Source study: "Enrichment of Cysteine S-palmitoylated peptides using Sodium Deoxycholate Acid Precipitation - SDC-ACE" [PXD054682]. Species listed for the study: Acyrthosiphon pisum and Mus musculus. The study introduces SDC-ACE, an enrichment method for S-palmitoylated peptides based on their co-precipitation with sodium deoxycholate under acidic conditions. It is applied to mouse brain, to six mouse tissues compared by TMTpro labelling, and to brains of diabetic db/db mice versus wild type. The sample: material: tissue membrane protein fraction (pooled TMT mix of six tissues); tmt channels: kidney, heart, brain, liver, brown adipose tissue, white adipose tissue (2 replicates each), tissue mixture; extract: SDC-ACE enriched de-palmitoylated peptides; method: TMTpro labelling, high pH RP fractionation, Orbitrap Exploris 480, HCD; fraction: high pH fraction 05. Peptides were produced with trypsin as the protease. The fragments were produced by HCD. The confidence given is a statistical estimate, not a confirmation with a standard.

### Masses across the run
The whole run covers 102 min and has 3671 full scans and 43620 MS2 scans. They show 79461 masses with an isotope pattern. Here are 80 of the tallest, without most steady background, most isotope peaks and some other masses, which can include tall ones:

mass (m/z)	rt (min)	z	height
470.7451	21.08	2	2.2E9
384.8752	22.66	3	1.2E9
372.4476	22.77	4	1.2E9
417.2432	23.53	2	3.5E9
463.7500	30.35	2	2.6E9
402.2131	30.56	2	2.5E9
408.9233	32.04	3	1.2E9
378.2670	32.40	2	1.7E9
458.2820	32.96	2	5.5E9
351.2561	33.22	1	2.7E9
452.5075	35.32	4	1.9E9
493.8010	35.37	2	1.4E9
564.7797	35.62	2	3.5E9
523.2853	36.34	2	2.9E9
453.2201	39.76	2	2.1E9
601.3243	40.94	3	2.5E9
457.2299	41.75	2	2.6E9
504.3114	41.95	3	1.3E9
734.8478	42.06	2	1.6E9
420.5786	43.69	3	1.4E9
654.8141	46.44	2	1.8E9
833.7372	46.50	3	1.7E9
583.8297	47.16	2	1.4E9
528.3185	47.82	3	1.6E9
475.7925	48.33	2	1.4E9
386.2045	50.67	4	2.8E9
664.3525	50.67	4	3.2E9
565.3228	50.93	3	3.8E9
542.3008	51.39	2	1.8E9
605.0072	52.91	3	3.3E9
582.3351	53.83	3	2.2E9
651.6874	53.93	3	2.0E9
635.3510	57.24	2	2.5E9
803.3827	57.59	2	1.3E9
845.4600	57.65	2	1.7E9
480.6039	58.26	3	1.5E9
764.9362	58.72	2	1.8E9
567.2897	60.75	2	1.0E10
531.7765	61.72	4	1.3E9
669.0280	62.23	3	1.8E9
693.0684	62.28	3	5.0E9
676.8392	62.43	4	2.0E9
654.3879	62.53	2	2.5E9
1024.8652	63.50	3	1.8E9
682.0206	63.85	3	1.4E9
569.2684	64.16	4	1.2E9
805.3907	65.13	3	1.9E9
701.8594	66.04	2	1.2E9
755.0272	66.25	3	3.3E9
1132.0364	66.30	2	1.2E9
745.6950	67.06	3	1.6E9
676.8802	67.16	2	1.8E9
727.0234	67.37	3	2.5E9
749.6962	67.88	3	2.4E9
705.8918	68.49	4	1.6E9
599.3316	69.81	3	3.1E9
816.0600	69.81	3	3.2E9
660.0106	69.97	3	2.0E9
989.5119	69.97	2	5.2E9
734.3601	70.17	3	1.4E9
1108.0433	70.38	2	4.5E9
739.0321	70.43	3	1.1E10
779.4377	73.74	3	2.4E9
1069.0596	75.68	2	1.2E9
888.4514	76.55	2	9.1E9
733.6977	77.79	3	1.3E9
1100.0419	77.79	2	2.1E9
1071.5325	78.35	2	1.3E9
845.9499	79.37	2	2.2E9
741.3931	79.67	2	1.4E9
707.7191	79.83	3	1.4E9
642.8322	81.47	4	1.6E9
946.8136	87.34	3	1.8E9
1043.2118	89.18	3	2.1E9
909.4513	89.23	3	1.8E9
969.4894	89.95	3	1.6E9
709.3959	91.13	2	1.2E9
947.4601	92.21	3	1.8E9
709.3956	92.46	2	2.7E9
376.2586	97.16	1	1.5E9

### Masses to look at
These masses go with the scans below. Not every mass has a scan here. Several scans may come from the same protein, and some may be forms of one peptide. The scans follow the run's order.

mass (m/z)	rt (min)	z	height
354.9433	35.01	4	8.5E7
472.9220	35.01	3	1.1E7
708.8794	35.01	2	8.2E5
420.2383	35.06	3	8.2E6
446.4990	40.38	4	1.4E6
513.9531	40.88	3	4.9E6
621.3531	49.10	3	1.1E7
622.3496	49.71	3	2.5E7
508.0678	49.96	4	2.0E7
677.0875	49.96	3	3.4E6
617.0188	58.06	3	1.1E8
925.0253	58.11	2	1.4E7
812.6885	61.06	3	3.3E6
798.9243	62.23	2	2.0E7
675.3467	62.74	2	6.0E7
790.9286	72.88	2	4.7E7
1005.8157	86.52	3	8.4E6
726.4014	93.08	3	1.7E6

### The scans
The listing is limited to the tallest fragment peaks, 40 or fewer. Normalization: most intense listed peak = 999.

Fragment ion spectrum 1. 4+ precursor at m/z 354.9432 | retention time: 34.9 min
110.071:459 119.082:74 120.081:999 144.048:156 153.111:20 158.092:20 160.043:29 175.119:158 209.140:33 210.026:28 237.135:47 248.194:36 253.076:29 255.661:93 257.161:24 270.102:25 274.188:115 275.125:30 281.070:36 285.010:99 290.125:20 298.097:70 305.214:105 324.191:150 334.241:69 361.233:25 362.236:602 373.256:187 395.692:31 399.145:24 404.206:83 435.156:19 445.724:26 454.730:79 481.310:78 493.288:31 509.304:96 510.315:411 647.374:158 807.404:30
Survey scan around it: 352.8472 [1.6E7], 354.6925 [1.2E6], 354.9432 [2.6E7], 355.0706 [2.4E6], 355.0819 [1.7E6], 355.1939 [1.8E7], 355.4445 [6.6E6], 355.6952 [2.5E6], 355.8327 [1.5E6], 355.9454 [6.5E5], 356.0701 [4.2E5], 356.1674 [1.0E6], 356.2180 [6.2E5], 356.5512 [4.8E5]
Fragment ions: y1+ +R = 175.12 | y2+ +V = 274.19 | y3+ +V = 373.26 | y4+ +H = 510.32 | y4++ = 255.66 | y5+ +H = 647.37 | y5++ = 324.19 | y6+ +C(cam) = 807.40 | y6++ = 404.21 | y7++ +T = 454.73 | b1+ +(tmtpro)-G = 362.24 | b2+ +F = 509.30 | y1-NH3+ = 158.09 | y2-NH3+ = 257.16 | y4-NH3+ = 493.29 | y6-NH3++ = 395.69 | y7-H2O++ = 445.72 | a1+ = 334.24 | a2+ = 481.31 | internal-HV-CO = 209.14 | internal-HV = 237.14 | internal-C(cam)H-CO = 270.10 | internal-HH = 275.13 | internal-C(cam)H = 298.10 | internal-TC(cam)H = 399.15 | internal-C(cam)HH = 435.16 | Imm-H = 110.07 | Imm-F = 120.08 | cleaved tag = 305.21
Best match: (tmtpro)-GFTC(cam)HHVVR [almost certain, 99%]
Source protein: Insulin receptor (Insr, P15208)

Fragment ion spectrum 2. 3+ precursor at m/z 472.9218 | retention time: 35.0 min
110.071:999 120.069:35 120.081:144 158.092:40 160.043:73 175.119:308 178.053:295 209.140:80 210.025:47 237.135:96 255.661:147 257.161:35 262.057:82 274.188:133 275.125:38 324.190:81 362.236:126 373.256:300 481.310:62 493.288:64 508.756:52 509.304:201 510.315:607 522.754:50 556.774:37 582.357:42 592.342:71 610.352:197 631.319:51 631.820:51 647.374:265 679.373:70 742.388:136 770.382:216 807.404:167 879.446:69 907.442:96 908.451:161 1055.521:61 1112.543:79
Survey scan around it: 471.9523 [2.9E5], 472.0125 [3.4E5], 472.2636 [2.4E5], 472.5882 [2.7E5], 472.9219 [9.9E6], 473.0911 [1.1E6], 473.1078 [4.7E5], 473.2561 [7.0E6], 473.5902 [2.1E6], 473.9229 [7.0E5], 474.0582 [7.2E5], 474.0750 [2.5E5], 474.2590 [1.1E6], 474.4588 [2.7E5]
The same neutral mass as scan 1, at another charge and at about the same time. Recurring here: scan 1's y1+, y2+, y3+, y4+, y4++, y5+, y5++ and y6+.
Fragment ions: y1+ +R = 175.12 | y2+ +V = 274.19 | y3+ +V = 373.26 | y4+ +H = 510.32 | y4++ = 255.66 | y5+ +H = 647.37 | y5++ = 324.19 | y6+ +C(cam) = 807.40 | y7+ +T = 908.45 | y8+ +F = 1055.52 | b1+ +(tmtpro)-G = 362.24 | b2+ +F = 509.30 | b3+ +T = 610.35 | b4+ +C(cam) = 770.38 | b5+ +H = 907.44 | b6++ +H = 522.75 | y1-NH3+ = 158.09 | y2-NH3+ = 257.16 | y4-NH3+ = 493.29 | b3-H2O+ = 592.34 | a2+ = 481.31 | a3+ = 582.36 | a4+ = 742.39 | a5+ = 879.45 | internal-HV-CO = 209.14 | internal-HV = 237.14 | internal-HH = 275.13 | Imm-H = 110.07 | Imm-F = 120.08
Best match: (tmtpro)-GFTC(cam)HHVVR [almost certain, 99%]
Source protein: Insulin receptor (Insr, P15208)

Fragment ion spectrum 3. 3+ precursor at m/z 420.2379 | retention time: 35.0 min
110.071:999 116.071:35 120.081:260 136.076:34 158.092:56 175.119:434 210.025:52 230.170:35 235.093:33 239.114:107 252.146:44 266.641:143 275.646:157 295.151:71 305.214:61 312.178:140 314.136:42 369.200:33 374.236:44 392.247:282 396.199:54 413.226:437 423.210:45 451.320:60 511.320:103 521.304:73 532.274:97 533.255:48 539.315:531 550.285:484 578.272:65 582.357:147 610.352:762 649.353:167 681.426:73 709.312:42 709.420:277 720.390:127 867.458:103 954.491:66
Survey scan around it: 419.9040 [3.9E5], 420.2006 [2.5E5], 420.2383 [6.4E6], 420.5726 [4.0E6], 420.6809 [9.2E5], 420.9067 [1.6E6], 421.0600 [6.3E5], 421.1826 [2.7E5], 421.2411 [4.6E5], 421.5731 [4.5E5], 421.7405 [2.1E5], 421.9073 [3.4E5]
Fragment ions: y1+ +R = 175.12 | y2+ +H = 312.18 | y3+ +T = 413.23 | y4+ +H = 550.29 | y4++ = 275.65 | y5+ +V = 649.35 | y6+ +A = 720.39 | y7+ +F = 867.46 | b1+ +(tmtpro)-S = 392.25 | b2+ +F = 539.32 | b3+ +A = 610.35 | b4+ +V = 709.42 | y1-NH3+ = 158.09 | y2-NH3+ = 295.15 | y3-NH3+ = 396.20 | y4-H2O+ = 532.27 | y4-NH3+ = 533.26 | y4-H2O++ = 266.64 | b2-H2O+ = 521.30 | a2+ = 511.32 | a3+ = 582.36 | a4+ = 681.43 | internal-HT = 239.11 | Imm-H = 110.07 | Imm-F = 120.08 | cleaved tag = 305.21
Best match: (tmtpro)-SFAVHTHR [almost certain, 99%]
Source protein: Aspartate dehydrogenase domain-containing protein (Aspdh, Q9DCQ2)

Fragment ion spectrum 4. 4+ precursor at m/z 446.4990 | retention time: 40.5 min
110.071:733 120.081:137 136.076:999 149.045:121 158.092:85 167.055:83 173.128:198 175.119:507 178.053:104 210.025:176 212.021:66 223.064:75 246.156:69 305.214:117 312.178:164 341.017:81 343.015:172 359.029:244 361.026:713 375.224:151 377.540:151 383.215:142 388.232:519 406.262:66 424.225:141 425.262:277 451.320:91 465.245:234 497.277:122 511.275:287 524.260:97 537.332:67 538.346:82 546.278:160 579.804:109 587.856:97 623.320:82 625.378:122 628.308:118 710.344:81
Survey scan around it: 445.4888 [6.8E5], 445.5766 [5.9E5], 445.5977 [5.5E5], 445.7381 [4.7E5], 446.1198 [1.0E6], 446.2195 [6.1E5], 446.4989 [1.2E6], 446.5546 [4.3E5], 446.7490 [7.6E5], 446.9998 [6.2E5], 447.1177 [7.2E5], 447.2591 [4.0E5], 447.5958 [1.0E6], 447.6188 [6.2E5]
Fragment ions: y1+ +R = 175.12 | y2+ +H = 312.18 | y3+ +L = 425.26 | y4+ +I = 538.35 | y5+ +S = 625.38 | b1+ +(tmtpro)-T = 406.26 | b6++ = 511.28 | b7++ +H = 579.80 | b8++ +S = 623.32 | y1-NH3+ = 158.09 | Imm-H = 110.07 | cleaved tag = 305.21
Best match: (tmtpro)-TLC(cam)RGEHSILHR [almost certain, 99%]
Source protein: Phospholipase D2 (Pld2, P97813)

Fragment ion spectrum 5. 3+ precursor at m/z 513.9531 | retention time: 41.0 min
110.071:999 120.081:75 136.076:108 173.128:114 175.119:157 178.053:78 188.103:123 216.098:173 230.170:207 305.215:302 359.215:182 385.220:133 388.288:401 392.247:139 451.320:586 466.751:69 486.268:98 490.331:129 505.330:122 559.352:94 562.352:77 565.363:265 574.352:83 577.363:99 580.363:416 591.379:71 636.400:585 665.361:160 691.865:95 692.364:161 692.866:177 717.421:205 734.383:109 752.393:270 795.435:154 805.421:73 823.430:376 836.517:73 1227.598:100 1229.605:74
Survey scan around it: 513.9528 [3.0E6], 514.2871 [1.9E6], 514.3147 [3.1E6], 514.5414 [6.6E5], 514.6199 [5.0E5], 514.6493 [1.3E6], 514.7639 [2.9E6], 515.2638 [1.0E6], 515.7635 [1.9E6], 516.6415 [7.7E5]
Fragment ions: y1+ +K(tmtpro) = 451.32 | y2+ +E = 580.36 | y3+ +H = 717.42 | y3++ = 359.22 | b1+ +(tmtpro)-S = 392.25 | b2+ +L = 505.33 | b3+ +C(cam) = 665.36 | b4+ +S = 752.39 | b5+ +A = 823.43 | y2-H2O+ = 562.35 | b4-H2O+ = 734.38 | b5-H2O+ = 805.42 | a5+ = 795.44 | Imm-H = 110.07 | cleaved tag = 305.22
Best match: (tmtpro)-SLC(cam)SAHEK(tmtpro) [almost certain, 99%]
Source protein: Zinc finger C3HC-type protein 1 (Zc3hc1, Q80YV2)

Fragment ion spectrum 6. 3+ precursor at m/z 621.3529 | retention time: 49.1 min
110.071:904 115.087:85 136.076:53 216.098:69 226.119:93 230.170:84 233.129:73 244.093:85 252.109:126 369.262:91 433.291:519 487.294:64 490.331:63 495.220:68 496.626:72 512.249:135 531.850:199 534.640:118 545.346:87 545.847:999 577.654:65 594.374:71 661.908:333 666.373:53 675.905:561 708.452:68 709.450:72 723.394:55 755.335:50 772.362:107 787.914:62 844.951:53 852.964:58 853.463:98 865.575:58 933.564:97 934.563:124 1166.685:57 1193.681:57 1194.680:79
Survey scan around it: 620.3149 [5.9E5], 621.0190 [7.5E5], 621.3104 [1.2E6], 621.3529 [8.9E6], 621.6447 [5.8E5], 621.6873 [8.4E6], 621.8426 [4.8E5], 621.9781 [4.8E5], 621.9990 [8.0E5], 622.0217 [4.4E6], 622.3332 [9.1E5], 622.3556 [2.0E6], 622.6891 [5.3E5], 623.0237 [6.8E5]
Fragment ions: y4+ = 512.25 | y6+ +PY = 772.36 | b1++ +(tmtpro)-K(tmtpro) = 369.26 | b2+ +Q = 865.58 | b2++ = 433.29 | b4++ +PQ = 545.85 | b5++ +P = 594.37 | b6++ +Y = 675.91 | y4-NH3+ = 495.22 | y6-NH3+ = 755.34 | internal-NE-CO = 216.10 | internal-QP = 226.12 | internal-NE = 244.09 | internal-HN = 252.11 | Imm-H = 110.07 | Imm-Y = 136.08
Best match: (tmtpro)-K(tmtpro)QPQPYHNEL [almost certain, 99%]
Source protein: Carboxylesterase 1F (Ces1f, Q91WU0)

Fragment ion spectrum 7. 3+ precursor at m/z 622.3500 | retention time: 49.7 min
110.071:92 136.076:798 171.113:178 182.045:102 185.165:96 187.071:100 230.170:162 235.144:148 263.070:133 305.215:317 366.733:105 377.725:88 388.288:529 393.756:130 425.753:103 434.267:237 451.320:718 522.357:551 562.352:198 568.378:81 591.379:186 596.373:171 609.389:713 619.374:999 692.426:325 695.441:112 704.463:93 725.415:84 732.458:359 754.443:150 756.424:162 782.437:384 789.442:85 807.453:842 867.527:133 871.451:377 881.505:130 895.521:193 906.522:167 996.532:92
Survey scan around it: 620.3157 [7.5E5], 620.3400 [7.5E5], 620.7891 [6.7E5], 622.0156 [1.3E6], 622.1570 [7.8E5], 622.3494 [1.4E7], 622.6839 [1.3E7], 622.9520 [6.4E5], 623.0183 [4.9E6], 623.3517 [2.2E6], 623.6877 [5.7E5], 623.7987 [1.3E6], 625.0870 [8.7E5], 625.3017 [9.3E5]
Fragment ions: y1+ +K(tmtpro) = 451.32 | y2+ +A = 522.36 | y3+ +S = 609.39 | y4+ +M(ox) = 756.42 | y5+ +D = 871.45 | b2+ +IG = 171.11 | b4+ +EK(tmtpro) = 732.46 | b4++ = 366.73 | b5+ +Y = 895.52 | y3-H2O+ = 591.38 | y4-CH4SO+ = 692.43 | y5-CH4SO+ = 807.45 | y6-CH4SO+ = 906.52 | a4+ = 704.46 | a5+ = 867.53 | internal-GE = 187.07 | internal-DM(ox) = 263.07 | internal-EK(tmtpro) = 562.35 | internal-K(tmtpro)Y-CO = 568.38 | internal-K(tmtpro)Y = 596.37 | internal-GEK(tmtpro) = 619.37 | internal-K(tmtpro)YV = 695.44 | internal-EK(tmtpro)Y = 725.42 | internal-GEK(tmtpro)Y = 782.44 | Imm-Y = 136.08 | cleaved tag = 305.22
Best match: IGEK(tmtpro)YVDM(ox)SAK(tmtpro) [almost certain, 99%]
Source protein: ATP synthase peripheral stalk subunit OSCP, mitochondrial (Atp5po, Q9DB20)

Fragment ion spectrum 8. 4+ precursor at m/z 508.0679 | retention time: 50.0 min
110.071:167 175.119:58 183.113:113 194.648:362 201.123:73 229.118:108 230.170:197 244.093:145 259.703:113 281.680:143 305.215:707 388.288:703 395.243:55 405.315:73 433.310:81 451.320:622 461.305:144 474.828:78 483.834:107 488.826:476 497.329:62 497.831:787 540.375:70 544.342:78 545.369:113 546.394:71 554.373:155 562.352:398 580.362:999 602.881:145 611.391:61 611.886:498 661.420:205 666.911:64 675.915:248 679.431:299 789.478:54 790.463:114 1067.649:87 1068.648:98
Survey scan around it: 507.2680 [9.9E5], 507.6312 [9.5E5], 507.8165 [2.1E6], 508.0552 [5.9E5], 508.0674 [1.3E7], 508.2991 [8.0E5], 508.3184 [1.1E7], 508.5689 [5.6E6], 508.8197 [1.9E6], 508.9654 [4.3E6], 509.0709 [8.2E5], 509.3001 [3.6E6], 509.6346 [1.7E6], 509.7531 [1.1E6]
Fragment ions: y1+ +K(tmtpro) = 451.32 | y2+ +E = 580.36 | y3+ +V = 679.43 | b2+ +EK(tmtpro) = 562.35 | b2++ = 281.68 | b3++ +K(tmtpro) = 497.83 | b4++ +L = 554.37 | b5++ +D = 611.89 | b6++ +Q = 675.92 | y1-H2O+ = 433.31 | y3-H2O+ = 661.42 | y4-H2O+ = 789.48 | y4-NH3+ = 790.46 | y4-H2O++ = 395.24 | b2-H2O+ = 544.34 | b3-H2O++ = 488.83 | b4-H2O++ = 545.37 | b5-H2O++ = 602.88 | b6-H2O++ = 666.91 | internal-LD-CO = 201.12 | internal-LD = 229.12 | internal-DQ = 244.09 | internal-K(tmtpro)L = 546.39 | cleaved tag = 305.22
Best match: EK(tmtpro)K(tmtpro)LDQVEK(tmtpro) [highly likely, 95%]
Source protein: ATP synthase peripheral stalk subunit OSCP, mitochondrial (Atp5po, Q9DB20)

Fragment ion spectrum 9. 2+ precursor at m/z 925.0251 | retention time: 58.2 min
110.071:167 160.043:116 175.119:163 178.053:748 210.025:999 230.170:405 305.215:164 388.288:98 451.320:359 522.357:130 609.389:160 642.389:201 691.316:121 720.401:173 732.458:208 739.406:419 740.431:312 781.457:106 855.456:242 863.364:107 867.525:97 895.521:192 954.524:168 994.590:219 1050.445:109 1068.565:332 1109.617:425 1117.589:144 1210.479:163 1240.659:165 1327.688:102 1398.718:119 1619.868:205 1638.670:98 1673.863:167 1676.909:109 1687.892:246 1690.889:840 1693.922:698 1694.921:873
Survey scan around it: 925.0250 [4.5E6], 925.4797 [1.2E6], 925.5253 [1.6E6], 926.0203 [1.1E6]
Relative to scan 7, the neutral mass is about 15.99 Da lighter. The peaks in common include that scan's b4+, b5+, y1+, y2+ and y3+. Shifted by that mass: scan 7's y4+ to 740.43, y5+ to 855.46.
Fragment ions: y1+ +K(tmtpro) = 451.32 | y2+ +A = 522.36 | y3+ +S = 609.39 | y4+ +M = 740.43 | y5+ +D = 855.46 | y6+ +V = 954.52 | y7+ +Y = 1117.59 | b4+ = 732.46 | b5+ +Y = 895.52 | b6+ +V = 994.59 | b7+ +D = 1109.62 | b8+ +M = 1240.66 | b9+ +S = 1327.69 | b10+ +A = 1398.72 | a5+ = 867.53 | cleaved tag = 305.22
Best match: IGEK(tmtpro)YVDMSAK(tmtpro) [almost certain, 99%]
Source protein: ATP synthase peripheral stalk subunit OSCP, mitochondrial (Atp5po, Q9DB20)

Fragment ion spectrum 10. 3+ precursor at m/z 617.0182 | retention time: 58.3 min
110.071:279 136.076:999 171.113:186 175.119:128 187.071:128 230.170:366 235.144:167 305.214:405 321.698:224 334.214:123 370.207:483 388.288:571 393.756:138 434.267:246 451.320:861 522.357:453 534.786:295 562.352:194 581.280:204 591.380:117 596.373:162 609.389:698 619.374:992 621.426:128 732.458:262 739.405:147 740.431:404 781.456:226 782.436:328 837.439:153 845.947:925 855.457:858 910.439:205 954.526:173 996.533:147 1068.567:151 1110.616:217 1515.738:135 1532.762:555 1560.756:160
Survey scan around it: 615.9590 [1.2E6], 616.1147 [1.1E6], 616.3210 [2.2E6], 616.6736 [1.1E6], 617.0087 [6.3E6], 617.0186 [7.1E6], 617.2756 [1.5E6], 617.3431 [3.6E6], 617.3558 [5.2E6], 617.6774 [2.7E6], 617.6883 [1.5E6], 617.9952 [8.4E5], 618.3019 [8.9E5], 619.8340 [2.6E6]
The same neutral mass as scan 9, in a different charge state and at about the same time. The peaks in common include that scan's b4+, y1+, y2+, y3+, y4+, y5+ and y6+.
Fragment ions: y1+ +K(tmtpro) = 451.32 | y2+ +A = 522.36 | y3+ +S = 609.39 | y4+ +M = 740.43 | y5+ +D = 855.46 | y6+ +V = 954.53 | b2+ +IG = 171.11 | b4+ +EK(tmtpro) = 732.46 | y3-H2O+ = 591.38 | y5-H2O+ = 837.44 | internal-GEK(tmtpro) = 619.37 | internal-GEK(tmtpro)Y = 782.44 | Imm-Y = 136.08 | cleaved tag = 305.21
Best match: IGEK(tmtpro)YVDMSAK(tmtpro) [almost certain, 99%]
Source protein: ATP synthase peripheral stalk subunit OSCP, mitochondrial (Atp5po, Q9DB20)

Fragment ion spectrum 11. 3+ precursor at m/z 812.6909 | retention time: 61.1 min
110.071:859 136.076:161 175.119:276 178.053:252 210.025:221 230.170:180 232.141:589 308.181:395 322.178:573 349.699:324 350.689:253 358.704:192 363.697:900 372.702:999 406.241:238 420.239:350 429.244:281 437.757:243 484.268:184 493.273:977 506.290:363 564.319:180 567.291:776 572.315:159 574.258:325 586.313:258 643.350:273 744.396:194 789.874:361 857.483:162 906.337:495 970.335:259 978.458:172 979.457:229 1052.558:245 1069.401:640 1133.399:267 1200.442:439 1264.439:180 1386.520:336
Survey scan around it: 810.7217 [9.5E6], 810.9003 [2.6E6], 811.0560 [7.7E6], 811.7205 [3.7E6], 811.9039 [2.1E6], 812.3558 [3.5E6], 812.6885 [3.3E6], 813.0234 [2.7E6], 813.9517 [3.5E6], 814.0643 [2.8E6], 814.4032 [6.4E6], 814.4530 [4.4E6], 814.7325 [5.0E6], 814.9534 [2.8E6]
Fragment ions: y1+ +R = 175.12 | y2+ +G = 232.14 | y9+ = 970.34 | y10+ +Y = 1133.40 | y11+ +M = 1264.44 | b3+ +(tmtpro)-GGS = 506.29 | b4+ +H = 643.35 | b4++ = 322.18 | b5+ +T = 744.40 | b5++ = 372.70 | b6+ +L = 857.48 | b6++ = 429.24 | b7++ +Q = 493.27 | b8++ +W = 586.31 | y6-CH4SO+ = 574.26 | y9-CH4SO+ = 906.34 | y10-CH4SO+ = 1069.40 | y11-CH4SO+ = 1200.44 | y12-CH4SO+ = 1386.52 | b5-H2O++ = 363.70 | b6-H2O++ = 420.24 | b7-H2O++ = 484.27 | Imm-H = 110.07 | Imm-Y = 136.08
Best match: (tmtpro)-GGSHTLQWMYGC(cam)DM(ox)GSDGR at M+1 [almost certain, 99%]
Source protein: H-2 class I histocompatibility antigen, Q7 alpha chain (H2-Q7, P14429) (or a close relative)

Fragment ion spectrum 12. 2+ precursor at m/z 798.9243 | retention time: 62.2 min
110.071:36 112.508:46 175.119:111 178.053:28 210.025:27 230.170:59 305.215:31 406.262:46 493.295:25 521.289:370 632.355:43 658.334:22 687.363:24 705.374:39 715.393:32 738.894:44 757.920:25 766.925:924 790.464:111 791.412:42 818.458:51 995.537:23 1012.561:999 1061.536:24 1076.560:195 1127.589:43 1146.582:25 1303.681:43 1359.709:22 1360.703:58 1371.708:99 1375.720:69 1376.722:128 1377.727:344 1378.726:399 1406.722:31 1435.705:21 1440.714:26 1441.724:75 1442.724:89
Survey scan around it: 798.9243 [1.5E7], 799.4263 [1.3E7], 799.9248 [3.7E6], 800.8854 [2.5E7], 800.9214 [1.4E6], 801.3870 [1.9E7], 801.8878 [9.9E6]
Fragment ions: y1+ +R = 175.12 | y6+ = 632.36 | y10+ = 1076.56 | b1+ +(tmtpro)-T = 406.26 | b2+ +D = 521.29 | b4+ +PS = 705.37 | b5+ +I = 818.46 | y7-CH4SO+ = 715.39 | y10-CH4SO+ = 1012.56 | y11-CH4SO+ = 1127.59 | b4-H2O+ = 687.36 | b9-CH4SO+ = 1146.58 | a2+ = 493.30 | a5+ = 790.46 | prec-CH4SO++ = 766.93 | cleaved tag = 305.22
Best match: (tmtpro)-TDPSIM(ox)GGMIVR [almost certain, 98%]
Source protein: ATP synthase peripheral stalk subunit OSCP, mitochondrial (Atp5po, Q9DB20)

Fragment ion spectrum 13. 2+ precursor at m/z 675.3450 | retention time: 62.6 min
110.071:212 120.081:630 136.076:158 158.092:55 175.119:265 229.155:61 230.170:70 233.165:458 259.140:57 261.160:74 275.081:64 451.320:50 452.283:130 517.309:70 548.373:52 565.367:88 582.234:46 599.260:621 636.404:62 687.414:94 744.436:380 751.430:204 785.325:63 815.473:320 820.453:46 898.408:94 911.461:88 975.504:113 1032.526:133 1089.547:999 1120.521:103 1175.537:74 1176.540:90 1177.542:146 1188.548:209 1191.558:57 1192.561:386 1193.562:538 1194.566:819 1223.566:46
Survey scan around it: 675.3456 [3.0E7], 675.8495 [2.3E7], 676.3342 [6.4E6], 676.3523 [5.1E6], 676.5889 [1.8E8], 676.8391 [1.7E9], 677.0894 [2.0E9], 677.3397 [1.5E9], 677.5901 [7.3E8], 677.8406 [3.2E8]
Fragment ions: y1+ +R = 175.12 | y4+ +C(cam)YT = 599.26 | y6+ +AD = 785.33 | y7+ +I = 898.41 | b1+ +(tmtpro)-F = 452.28 | b2+ +I = 565.37 | b3+ +A = 636.40 | b4+ +D = 751.43 | b5+ +C(cam) = 911.46 | y1-NH3+ = 158.09 | y2-NH3+ = 259.14 | y4-NH3+ = 582.23 | Imm-F = 120.08 | Imm-Y = 136.08
Best match: (tmtpro)-FIADC(cam)YTR [almost certain, 99%]
Source protein: Ubiquitin carboxyl-terminal hydrolase 24 (Usp24, B1AY13)

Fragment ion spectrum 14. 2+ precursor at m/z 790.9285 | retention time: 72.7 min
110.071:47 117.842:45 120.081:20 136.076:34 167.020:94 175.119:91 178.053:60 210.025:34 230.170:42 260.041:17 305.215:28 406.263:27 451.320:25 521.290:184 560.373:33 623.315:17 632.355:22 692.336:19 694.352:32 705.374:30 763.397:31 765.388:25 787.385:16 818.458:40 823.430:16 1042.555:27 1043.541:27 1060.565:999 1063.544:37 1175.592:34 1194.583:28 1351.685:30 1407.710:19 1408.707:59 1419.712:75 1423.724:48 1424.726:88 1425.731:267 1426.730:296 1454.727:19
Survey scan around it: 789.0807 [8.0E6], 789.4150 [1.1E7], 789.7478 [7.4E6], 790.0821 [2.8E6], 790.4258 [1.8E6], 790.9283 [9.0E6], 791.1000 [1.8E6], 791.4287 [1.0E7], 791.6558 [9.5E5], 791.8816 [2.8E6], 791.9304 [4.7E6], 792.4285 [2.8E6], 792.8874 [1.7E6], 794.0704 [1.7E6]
Compared with scan 12, this peptide measures about 15.99 Da lighter. The peaks in common include that scan's b1+, b2+, b4+, b5+, y1+ and y6+. Moved by the same mass: that scan's y10+ to 1060.57.
Fragment ions: y1+ +R = 175.12 | y6+ = 632.36 | y7+ +M = 763.40 | y10+ +PSI = 1060.57 | y11+ +D = 1175.59 | b1+ +(tmtpro)-T = 406.26 | b2+ +D = 521.29 | b4+ +PS = 705.37 | b5+ +I = 818.46 | b8+ +MGG = 1063.54 | b9+ +M = 1194.58 | y10-H2O+ = 1042.56 | y10-NH3+ = 1043.54 | cleaved tag = 305.22
Best match: (tmtpro)-TDPSIMGGMIVR [almost certain, 99%]
Source protein: ATP synthase peripheral stalk subunit OSCP, mitochondrial (Atp5po, Q9DB20)

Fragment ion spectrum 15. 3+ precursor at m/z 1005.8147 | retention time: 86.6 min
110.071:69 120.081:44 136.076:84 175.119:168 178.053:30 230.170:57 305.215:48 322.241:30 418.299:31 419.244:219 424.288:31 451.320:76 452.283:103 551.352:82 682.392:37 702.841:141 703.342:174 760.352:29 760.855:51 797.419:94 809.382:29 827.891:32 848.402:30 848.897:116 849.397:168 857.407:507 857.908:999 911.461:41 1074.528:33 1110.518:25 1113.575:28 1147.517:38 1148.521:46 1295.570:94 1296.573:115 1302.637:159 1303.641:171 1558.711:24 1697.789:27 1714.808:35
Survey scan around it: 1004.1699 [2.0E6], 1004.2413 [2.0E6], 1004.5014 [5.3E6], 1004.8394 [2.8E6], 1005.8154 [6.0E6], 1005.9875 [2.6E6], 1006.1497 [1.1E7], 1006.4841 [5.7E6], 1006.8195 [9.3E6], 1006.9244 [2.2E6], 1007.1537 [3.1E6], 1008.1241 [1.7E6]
Fragment ions: y1+ +R = 175.12 | y3+ +LM = 419.24 | y11++ = 702.84 | y12++ +D = 760.35 | y14++ +PP = 857.41 | b1+ +(tmtpro)-F = 452.28 | b2+ +V = 551.35 | b3+ +M = 682.39 | b4+ +D = 797.42 | b6+ +GG = 911.46 | b7+ +Y = 1074.53 | b9+ +LD = 1302.64 | y9-NH3+ = 1113.58 | y14-H2O++ = 848.40 | y14-NH3++ = 848.90 | a1+ = 424.29 | Imm-F = 120.08 | Imm-Y = 136.08 | cleaved tag = 305.22 | y11++ 13C = 703.34 | y12++ 13C = 760.86 | y14-NH3++ 13C = 849.40 | y14++ 13C = 857.91 | b9+ 13C = 1303.64
Best match: (tmtpro)-FVMDGGYLDPPDNC(cam)PERLTDLMR [almost certain, 99%]
Source protein: Insulin receptor (Insr, P15208)

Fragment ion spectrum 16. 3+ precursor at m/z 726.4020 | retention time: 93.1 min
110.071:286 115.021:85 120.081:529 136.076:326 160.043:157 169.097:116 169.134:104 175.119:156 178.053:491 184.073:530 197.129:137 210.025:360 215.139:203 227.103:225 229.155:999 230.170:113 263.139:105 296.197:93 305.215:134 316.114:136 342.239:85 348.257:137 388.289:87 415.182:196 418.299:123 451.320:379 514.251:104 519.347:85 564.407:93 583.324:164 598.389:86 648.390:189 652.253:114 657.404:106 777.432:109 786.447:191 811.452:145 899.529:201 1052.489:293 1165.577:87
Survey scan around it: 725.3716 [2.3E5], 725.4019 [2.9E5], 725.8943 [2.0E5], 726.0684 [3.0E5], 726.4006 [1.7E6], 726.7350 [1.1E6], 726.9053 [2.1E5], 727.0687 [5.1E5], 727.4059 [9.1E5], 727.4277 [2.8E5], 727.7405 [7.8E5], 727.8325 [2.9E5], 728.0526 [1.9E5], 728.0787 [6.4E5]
Fragment ions: y1+ +R = 175.12 | y5+ = 657.40 | y6+ +E = 786.45 | y7+ +I = 899.53 | b1+ +(tmtpro)-L = 418.30 | b2+ +T = 519.35 | b3+ +E = 648.39 | b4+ +E = 777.43 | b6+ +C(cam)D = 1052.49 | b7+ +L = 1165.58 | cleaved tag = 305.22
Best match: (tmtpro)-LTEEC(cam)DLLIEIIQQR [almost certain, 99%]
Source protein: E3 ubiquitin-protein ligase Midline-1 (Mid1, O70583)

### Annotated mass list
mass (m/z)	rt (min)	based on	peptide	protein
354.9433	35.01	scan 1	(tmtpro)-GFTC(cam)HHVVR	Insr
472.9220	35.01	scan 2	(tmtpro)-GFTC(cam)HHVVR	Insr
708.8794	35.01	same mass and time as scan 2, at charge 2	(tmtpro)-GFTC(cam)HHVVR	Insr
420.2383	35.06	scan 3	(tmtpro)-SFAVHTHR	Aspdh
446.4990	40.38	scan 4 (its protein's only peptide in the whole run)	(tmtpro)-TLC(cam)RGEHSILHR	Pld2 (rests on one peptide)
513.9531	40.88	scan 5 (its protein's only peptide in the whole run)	(tmtpro)-SLC(cam)SAHEK(tmtpro)	Zc3hc1 (rests on one peptide)
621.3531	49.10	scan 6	(tmtpro)-K(tmtpro)QPQPYHNEL	Ces1f
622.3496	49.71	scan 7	IGEK(tmtpro)YVDM(ox)SAK(tmtpro)	Atp5po
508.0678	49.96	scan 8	EK(tmtpro)K(tmtpro)LDQVEK(tmtpro)	Atp5po
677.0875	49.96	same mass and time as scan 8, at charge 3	EK(tmtpro)K(tmtpro)LDQVEK(tmtpro)	Atp5po
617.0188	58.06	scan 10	IGEK(tmtpro)YVDMSAK(tmtpro)	Atp5po
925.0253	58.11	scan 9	IGEK(tmtpro)YVDMSAK(tmtpro)	Atp5po
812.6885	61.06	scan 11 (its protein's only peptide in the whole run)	(tmtpro)-GGSHTLQWMYGC(cam)DM(ox)GSDGR at M+1	H2-Q7 (or a close relative) (rests on one peptide)
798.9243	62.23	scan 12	(tmtpro)-TDPSIM(ox)GGMIVR	Atp5po
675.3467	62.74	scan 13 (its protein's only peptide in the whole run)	(tmtpro)-FIADC(cam)YTR	Usp24 (rests on one peptide)
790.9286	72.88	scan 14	(tmtpro)-TDPSIMGGMIVR	Atp5po
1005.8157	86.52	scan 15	(tmtpro)-FVMDGGYLDPPDNC(cam)PERLTDLMR	Insr
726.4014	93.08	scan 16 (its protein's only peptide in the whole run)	(tmtpro)-LTEEC(cam)DLLIEIIQQR	Mid1 (rests on one peptide)

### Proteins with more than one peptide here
- Scans 1, 2 and 15: 2 peptides of Insulin receptor (Insr, P15208). These scans cover residues 1070-1078 and 1238-1260 of its 1372 residues.
- Scans 7, 8, 9, 10, 12 and 14: 3 peptides of ATP synthase peripheral stalk subunit OSCP, mitochondrial (Atp5po, Q9DB20). These scans cover residues 52-60 and 177-199 of its 213 residues.